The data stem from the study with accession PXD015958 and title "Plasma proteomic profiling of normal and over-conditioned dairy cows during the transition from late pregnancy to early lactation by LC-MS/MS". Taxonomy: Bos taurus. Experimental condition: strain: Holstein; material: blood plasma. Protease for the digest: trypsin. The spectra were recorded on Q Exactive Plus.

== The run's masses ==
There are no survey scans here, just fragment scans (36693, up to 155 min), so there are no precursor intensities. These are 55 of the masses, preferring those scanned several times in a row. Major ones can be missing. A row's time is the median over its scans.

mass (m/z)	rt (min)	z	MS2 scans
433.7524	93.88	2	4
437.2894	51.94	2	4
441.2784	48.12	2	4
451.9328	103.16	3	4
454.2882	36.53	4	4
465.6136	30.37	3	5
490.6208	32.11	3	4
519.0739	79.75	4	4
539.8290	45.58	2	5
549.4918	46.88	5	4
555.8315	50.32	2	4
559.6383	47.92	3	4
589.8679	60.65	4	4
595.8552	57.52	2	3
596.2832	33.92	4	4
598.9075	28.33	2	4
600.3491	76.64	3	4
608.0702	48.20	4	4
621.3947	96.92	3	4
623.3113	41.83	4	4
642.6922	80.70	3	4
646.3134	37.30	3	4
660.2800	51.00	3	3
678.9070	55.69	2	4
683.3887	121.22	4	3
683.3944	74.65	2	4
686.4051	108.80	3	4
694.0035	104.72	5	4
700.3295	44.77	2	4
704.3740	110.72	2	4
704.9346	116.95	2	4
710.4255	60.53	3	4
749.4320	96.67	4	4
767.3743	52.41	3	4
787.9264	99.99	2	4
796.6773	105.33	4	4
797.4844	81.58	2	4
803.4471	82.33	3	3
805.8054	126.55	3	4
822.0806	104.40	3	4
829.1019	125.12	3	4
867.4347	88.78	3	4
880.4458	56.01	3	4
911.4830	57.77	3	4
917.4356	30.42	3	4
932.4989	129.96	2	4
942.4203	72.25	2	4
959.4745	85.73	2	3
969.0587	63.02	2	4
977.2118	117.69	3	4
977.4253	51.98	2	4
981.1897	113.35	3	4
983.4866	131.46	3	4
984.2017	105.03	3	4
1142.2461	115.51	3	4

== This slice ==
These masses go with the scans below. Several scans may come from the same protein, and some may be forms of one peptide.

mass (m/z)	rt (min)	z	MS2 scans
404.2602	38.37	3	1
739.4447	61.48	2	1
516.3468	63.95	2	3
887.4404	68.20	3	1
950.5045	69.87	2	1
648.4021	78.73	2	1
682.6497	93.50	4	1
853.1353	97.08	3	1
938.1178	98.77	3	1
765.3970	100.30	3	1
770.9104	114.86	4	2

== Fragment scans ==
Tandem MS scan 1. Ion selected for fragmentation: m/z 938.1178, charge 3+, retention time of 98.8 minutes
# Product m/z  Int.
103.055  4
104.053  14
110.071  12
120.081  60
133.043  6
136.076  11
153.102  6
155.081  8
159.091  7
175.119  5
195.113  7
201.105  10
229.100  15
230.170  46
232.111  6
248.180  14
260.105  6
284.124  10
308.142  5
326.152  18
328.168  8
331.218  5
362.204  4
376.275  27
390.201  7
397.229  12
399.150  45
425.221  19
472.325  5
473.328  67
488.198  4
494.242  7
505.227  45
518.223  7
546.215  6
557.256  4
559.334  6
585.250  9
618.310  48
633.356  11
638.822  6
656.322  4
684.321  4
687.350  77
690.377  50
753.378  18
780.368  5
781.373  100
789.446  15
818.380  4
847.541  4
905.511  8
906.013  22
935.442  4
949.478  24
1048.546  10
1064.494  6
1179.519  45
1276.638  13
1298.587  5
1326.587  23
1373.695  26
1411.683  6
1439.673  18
Interpreted peaks:
  376.275 y1 +K[TMT6plex]
  473.328 y2 +P
  633.356 y3 +C[Carbamidomethyl]
  690.377 y4 +G
  789.446 y5 +V
  949.478 y6 +C[Carbamidomethyl]
  1048.546 y7 +V
  1276.638 y9 +PM
  638.822 y9^2+
  1373.695 y10 +P
  687.350 y10^2+
  390.201 b1 +[TMT6plex]-C[Carbamidomethyl]
  505.227 b2 +D
  618.310 b3 +L
  781.373 b4 +Y
  935.442 b6 +PG
  1064.494 b7 +E
  1179.519 b8 +D
  1326.587 b9 +F
  1439.673 b10 +L
  362.204 a1
  753.378 a4
  1298.587 a9
  1411.683 a10
  155.081 internal PG
  195.113 internal PP
  201.105 internal PM-CO
  229.100 internal PM
  232.111 internal VC[Carbamidomethyl]-CO
  260.105 internal VC[Carbamidomethyl]
  284.124 internal PGE
  326.152 internal PPM
  328.168 internal PMV
  399.150 internal PGED
  425.221 internal PPMV
  488.198 internal PMVC[Carbamidomethyl]
  546.215 internal PGEDF
  585.250 internal PPMVC[Carbamidomethyl]
  684.321 internal PPMVC[Carbamidomethyl]V
  104.053 Imm-M
  120.081 Imm-F
  133.043 Imm-C(cam)
  136.076 Imm-Y
  230.170 cleaved tag
Proposed peptide: [TMT6plex]-C[Carbamidomethyl]DLYPGEDFLPPMVC[Carbamidomethyl]VGC[Carbamidomethyl]PK[TMT6plex] - 90%

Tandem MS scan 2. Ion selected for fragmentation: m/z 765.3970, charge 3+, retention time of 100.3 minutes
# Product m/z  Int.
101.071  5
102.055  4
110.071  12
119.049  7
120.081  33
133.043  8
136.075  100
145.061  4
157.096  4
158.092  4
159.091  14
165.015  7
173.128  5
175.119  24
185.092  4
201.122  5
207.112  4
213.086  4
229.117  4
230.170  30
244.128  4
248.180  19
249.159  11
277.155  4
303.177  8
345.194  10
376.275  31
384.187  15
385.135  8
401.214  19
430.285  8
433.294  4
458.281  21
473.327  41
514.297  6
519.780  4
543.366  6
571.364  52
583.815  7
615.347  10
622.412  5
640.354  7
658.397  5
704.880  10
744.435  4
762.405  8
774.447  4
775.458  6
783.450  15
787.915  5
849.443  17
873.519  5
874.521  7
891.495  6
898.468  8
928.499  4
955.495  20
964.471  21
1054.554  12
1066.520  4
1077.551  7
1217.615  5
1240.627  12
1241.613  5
Interpreted peaks:
  175.119 y1 +R
  401.214 y3 +PE
  514.297 y4 +L
  615.347 y5 +T
  762.405 y6 +F
  849.443 y7 +S
  964.471 y8 +D
  1077.551 y9 +I
  1240.627 y10 +Y
  345.194 b1 +[TMT6plex]-D
  458.281 b2 +L
  571.364 b3 +L
  783.450 b5 +PD
  898.468 b6 +N[Deamidated]
  955.495 b7 +G
  1054.554 b8 +V
  1217.615 b9 +Y
  158.092 y1-NH3
  384.187 y3-NH3
  430.285 a2
  543.366 a3
  157.096 internal GV
  185.092 internal PD-CO
  201.122 internal ID-CO
  213.086 internal PD
  229.117 internal ID
  249.159 internal YI-CO
  277.155 internal YI
  385.135 internal PDN[Deamidated]G
  102.055 Imm-E
  120.081 Imm-F
  136.075 Imm-Y
  230.170 cleaved tag
Proposed peptide: [TMT6plex]-DLLPDN[Deamidated]GVYIDSFTLPER - 99%

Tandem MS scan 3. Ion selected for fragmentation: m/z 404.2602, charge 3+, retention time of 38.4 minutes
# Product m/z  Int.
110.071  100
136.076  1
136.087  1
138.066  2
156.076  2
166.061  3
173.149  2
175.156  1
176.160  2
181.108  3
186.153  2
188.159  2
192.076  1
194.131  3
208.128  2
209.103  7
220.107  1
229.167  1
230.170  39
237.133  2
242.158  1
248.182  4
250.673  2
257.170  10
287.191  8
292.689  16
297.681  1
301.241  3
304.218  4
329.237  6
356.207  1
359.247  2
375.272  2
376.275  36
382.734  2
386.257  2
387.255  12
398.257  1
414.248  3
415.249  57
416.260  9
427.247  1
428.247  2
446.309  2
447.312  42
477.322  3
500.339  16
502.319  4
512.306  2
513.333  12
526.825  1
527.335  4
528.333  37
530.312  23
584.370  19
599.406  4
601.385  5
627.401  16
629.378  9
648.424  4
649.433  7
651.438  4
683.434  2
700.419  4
Interpreted peaks:
  376.275 y1 +K[TMT6plex]
  447.312 y2 +A
  584.370 y3 +H
  292.689 y3^2+
  683.434 y4 +V
  287.191 b1 +[TMT6plex]-G
  415.249 b2 +Q
  528.333 b3 +I
  627.401 b4 +V
  382.734 b5^2+ +H
  359.247 y1-NH3
  387.255 a2
  500.339 a3
  599.406 a4
  398.257 precursor-H2O^3+
  181.108 internal HA-CO
  209.103 internal HA
  237.133 internal VH
  110.071 Imm-H
  230.170 cleaved tag
Proposed peptide: [TMT6plex]-GQIVHAK[TMT6plex] - 99%

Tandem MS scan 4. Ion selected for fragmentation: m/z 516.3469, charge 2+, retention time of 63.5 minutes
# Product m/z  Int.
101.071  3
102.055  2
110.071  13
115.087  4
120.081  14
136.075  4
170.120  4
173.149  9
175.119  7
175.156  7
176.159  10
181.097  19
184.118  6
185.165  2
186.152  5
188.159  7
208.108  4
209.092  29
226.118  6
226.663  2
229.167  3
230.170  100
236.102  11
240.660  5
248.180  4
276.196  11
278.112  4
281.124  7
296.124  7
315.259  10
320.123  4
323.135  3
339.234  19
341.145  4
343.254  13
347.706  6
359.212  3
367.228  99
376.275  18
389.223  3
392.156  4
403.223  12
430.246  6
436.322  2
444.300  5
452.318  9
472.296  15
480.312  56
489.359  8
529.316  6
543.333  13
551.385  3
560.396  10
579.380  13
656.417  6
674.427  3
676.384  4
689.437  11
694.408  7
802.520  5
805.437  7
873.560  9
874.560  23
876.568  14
Interpreted peaks: none made
Proposed peptide: no confident match

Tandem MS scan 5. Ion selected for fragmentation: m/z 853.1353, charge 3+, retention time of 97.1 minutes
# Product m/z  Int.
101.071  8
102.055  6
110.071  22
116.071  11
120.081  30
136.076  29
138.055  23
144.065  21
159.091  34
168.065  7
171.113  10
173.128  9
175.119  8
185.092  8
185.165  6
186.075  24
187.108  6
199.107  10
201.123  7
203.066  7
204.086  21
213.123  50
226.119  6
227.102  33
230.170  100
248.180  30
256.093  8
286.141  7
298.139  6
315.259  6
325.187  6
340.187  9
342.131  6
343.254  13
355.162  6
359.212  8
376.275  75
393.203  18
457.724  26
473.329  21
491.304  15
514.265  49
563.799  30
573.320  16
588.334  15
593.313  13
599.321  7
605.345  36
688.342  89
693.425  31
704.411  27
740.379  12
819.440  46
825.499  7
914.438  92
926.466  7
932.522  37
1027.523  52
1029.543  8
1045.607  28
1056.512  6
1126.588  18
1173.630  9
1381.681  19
Interpreted peaks:
  376.275 y1 +K[TMT6plex]
  491.304 y2 +D
  605.345 y3 +N
  704.411 y4 +V
  819.440 y5 +D
  932.522 y6 +I
  1045.607 y7 +L
  573.320 b4
  688.342 b5 +D
  914.438 b7 +PE
  1027.523 b8 +L
  1126.588 b9 +V
  1381.681 b12-H2O
  286.141 internal VAD
  340.187 internal PEL
  342.131 internal DPE
  101.071 Imm-Q
  102.055 Imm-E
  230.170 cleaved tag
Proposed peptide: [TMT6plex]-GTGQDPELVADSILIDVNDK[TMT6plex] - 90%

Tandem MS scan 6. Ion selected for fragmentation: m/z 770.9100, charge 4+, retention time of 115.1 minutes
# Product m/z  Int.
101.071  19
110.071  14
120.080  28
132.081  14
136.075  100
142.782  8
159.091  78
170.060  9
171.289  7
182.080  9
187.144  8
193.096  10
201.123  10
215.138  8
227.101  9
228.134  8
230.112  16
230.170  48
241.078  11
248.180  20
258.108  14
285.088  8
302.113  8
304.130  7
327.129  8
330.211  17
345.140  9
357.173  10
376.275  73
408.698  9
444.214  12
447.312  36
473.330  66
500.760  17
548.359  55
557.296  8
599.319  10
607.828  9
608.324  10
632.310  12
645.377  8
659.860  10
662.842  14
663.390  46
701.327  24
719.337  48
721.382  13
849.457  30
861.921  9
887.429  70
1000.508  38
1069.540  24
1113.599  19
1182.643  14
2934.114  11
Interpreted peaks:
  632.310 y7
  1113.599 b8
  557.296 b8^2+
  607.828 b9^2+ +T
  599.319 b9-NH3^2+
  101.071 Imm-Q
  110.071 Imm-H
  120.080 Imm-F
  230.170 cleaved tag
  608.324 b9^2+ M+1
Proposed peptide: [TMT6plex]-TFRGLDGHTPQPSEGRAAPGALGSGQAGR selected as M+3 - 60%

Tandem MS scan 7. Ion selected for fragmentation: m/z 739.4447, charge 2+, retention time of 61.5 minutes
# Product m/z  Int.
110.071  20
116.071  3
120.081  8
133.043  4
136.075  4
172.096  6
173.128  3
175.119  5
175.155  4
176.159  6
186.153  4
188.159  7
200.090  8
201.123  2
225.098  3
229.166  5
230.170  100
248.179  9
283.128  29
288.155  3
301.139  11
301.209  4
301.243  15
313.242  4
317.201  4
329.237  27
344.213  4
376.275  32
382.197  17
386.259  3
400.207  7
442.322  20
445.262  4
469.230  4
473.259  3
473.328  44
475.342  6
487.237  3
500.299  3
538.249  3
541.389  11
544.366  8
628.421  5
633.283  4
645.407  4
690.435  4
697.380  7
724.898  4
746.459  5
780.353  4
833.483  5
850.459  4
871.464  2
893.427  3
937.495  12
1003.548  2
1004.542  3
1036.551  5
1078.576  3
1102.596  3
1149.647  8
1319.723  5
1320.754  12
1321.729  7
Interpreted peaks:
  376.275 y1 +K[TMT6plex]
  475.342 y2 +V
  690.435 y4 +TN
  850.459 y5 +C[Carbamidomethyl]
  937.495 y6 +S
  1149.647 y8 +LV
  329.237 b1 +[TMT6plex]-V
  442.322 b2 +L
  541.389 b3 +V
  628.421 b4 +S
  1003.548 b7 +C[Carbamidomethyl]TN
  301.243 a1
  133.043 Imm-C(cam)
  230.170 cleaved tag
Proposed peptide: [TMT6plex]-VLVSC[Carbamidomethyl]TNVK[TMT6plex] - 99%

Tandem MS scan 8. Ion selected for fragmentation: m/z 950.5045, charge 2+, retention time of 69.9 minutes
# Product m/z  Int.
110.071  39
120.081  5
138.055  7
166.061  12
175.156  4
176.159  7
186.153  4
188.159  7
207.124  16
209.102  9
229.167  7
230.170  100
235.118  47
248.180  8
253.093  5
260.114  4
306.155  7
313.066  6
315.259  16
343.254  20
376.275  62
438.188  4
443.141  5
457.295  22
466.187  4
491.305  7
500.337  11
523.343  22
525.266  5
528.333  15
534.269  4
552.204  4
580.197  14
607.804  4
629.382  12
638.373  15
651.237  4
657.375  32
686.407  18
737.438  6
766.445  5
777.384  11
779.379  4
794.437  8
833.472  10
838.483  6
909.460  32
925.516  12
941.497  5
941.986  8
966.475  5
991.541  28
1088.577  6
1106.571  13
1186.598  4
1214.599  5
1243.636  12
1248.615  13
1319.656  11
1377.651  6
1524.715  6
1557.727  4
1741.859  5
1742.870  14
Interpreted peaks:
  376.275 y1 +K[TMT6plex]
  523.343 y2 +F
  686.407 y3 +Y
  833.472 y4 +F
  991.541 y6 +GT
  1106.571 y7 +D
  1243.636 y8 +H
  779.379 y11^2+ +NAE
  343.254 b1 +[TMT6plex]-L
  457.295 b2 +N
  528.333 b3 +A
  657.375 b4 +E
  794.437 b5 +H
  909.460 b6 +D
  966.475 b7 +G
  534.269 b8^2+ +T
  1214.599 b9 +F
  607.804 b9^2+
  1377.651 b10 +Y
  1524.715 b11 +F
  525.266 b8-H2O^2+
  315.259 a1
  500.337 a3
  629.382 a4
  766.445 a5
  1186.598 a9
  941.497 precursor-H2O^2+
  941.986 precursor-NH3^2+
  253.093 internal HD
  110.071 Imm-H
  120.081 Imm-F
  230.170 cleaved tag
Proposed peptide: [TMT6plex]-LNAEHDGTFYFK[TMT6plex] - 99%

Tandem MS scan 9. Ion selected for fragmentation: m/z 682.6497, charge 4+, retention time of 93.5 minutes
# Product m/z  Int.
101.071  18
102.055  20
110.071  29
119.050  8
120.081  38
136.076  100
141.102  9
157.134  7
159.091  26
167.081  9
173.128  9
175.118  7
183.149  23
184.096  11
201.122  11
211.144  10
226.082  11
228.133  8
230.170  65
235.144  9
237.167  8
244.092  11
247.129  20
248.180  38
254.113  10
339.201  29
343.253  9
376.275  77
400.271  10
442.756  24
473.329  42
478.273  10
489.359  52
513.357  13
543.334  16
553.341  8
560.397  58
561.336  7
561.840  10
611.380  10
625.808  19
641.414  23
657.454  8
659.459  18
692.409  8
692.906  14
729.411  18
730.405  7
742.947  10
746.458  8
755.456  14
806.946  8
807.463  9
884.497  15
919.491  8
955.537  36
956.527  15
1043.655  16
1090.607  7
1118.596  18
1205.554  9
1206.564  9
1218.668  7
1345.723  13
Interpreted peaks:
  376.275 y1 +K[TMT6plex]
  489.359 y2 +L
  560.397 y3 +A
  659.459 y4 +V
  1043.655 y8
  343.253 b1 +[TMT6plex]-I
  400.271 b2 +G
  513.357 b3 +L
  641.414 b4 +Q
  755.456 b5 +N
  884.497 b6 +E
  955.537 b7 +A
  1118.596 b8 +Y
  1345.723 b10 +VQ
  746.458 y12-H2O^2+
  1090.607 a8
  339.201 internal QPI
  101.071 Imm-Q
  102.055 Imm-E
  136.076 Imm-Y
  230.170 cleaved tag
Proposed peptide: [TMT6plex]-IGLQNEAYVQPIQPSSLVALK[TMT6plex] selected as M+1 - 70%; [TMT6plex]-IGLQNEAYVQPIQ[Deamidated]PSSLVALK[TMT6plex] - 25%
The 1 Da shift has two readings: isotope or deamidation.

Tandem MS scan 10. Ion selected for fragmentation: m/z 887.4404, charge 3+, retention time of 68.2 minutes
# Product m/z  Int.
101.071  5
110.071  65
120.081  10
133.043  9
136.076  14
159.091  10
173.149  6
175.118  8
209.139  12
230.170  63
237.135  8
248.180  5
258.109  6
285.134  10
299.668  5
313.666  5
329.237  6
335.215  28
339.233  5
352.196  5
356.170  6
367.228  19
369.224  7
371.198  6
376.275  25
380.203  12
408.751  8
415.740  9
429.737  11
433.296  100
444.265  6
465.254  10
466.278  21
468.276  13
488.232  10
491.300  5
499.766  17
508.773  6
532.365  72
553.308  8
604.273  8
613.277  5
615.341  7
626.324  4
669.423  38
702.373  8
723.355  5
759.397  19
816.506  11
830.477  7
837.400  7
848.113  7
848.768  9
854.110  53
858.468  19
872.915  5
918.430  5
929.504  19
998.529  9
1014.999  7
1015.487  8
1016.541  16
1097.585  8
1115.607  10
Interpreted peaks:
  175.118 y1 +R
  356.170 y6^2+
  837.400 y14^2+
  1015.487 y18^2+
  929.504 b7
  120.081 Imm-F
  136.076 Imm-Y
  230.170 cleaved tag
Proposed peptide: [TMT6plex]-SEAITTPGVRFYNDPAGYAMNR selected as M+1 - 15%; [TMT6plex]-AASDGQYENQSPEPTSPRSPGVR selected as M+1 - 10%
More than one sequence is compatible with the scan.

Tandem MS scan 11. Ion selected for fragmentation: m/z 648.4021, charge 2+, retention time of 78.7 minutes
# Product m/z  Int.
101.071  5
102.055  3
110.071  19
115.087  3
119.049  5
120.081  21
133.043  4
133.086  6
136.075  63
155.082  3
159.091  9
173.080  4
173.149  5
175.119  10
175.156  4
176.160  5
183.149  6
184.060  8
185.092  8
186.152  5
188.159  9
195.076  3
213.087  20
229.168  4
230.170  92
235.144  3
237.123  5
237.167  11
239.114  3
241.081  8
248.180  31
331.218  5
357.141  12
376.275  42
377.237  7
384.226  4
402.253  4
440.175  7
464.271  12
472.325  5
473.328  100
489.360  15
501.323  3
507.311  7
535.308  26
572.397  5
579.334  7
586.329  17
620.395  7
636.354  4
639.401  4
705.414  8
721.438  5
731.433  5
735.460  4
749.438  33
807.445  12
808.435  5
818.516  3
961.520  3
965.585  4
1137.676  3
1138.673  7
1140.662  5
Interpreted peaks:
  376.275 y1 +K[TMT6plex]
  489.360 y2 +I
  818.516 y5 +TLD
  965.585 y6 +F
  331.218 b1 +[TMT6plex]-T
  579.334 b3 +FT
  807.445 b5 +LD
  639.401 precursor-H2O^2+
  120.081 Imm-F
  230.170 cleaved tag
Proposed peptide: [TMT6plex]-TFTLDIK[TMT6plex] - 98%

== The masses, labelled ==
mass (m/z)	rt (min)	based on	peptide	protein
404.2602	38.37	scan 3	[TMT6plex]-GQIVHAK[TMT6plex]	Complement C3 (E1B805)
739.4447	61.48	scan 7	[TMT6plex]-VLVSC[Carbamidomethyl]TNVK[TMT6plex]	Complement C3 (E1B805)
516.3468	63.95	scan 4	unassigned	-
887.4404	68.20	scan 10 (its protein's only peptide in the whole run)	[TMT6plex]-SEAITTPGVRFYNDPAGYAMNR selected as M+1 (only a guess)	MYCBP2, if the peptide is right (rests on one peptide)
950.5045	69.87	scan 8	[TMT6plex]-LNAEHDGTFYFK[TMT6plex]	KNG2
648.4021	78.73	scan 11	[TMT6plex]-TFTLDIK[TMT6plex]	Complement C3 (E1B805)
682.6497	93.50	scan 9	[TMT6plex]-IGLQNEAYVQPIQPSSLVALK[TMT6plex] selected as M+1 (uncertain)	Complement C3 (E1B805)
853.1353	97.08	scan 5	[TMT6plex]-GTGQDPELVADSILIDVNDK[TMT6plex]	Complement C3 (E1B805)
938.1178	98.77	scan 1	[TMT6plex]-C[Carbamidomethyl]DLYPGEDFLPPMVC[Carbamidomethyl]VGC[Carbamidomethyl]PK[TMT6plex]	KNG2
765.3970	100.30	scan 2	[TMT6plex]-DLLPDN[Deamidated]GVYIDSFTLPER	Complement C3 (E1B805)
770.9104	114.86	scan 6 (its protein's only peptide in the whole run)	[TMT6plex]-TFRGLDGHTPQPSEGRAAPGALGSGQAGR selected as M+3 (uncertain)	LBX2, if the peptide is right (rests on one peptide)

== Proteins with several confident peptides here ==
- Scans 1 and 8: 2 peptides of Kininogen-2 (KNG2, P01045). These scans cover residues 247-266 and 286-297 of its 619 residues.
- Scans 2, 3, 5, 7, 9 and 11: 6 peptides of Complement C3 (LOC528040, E1B805). These scans cover residues 169-175, 186-203, 389-397, 496-502, 537-556 and 563-583 of its 1662 residues.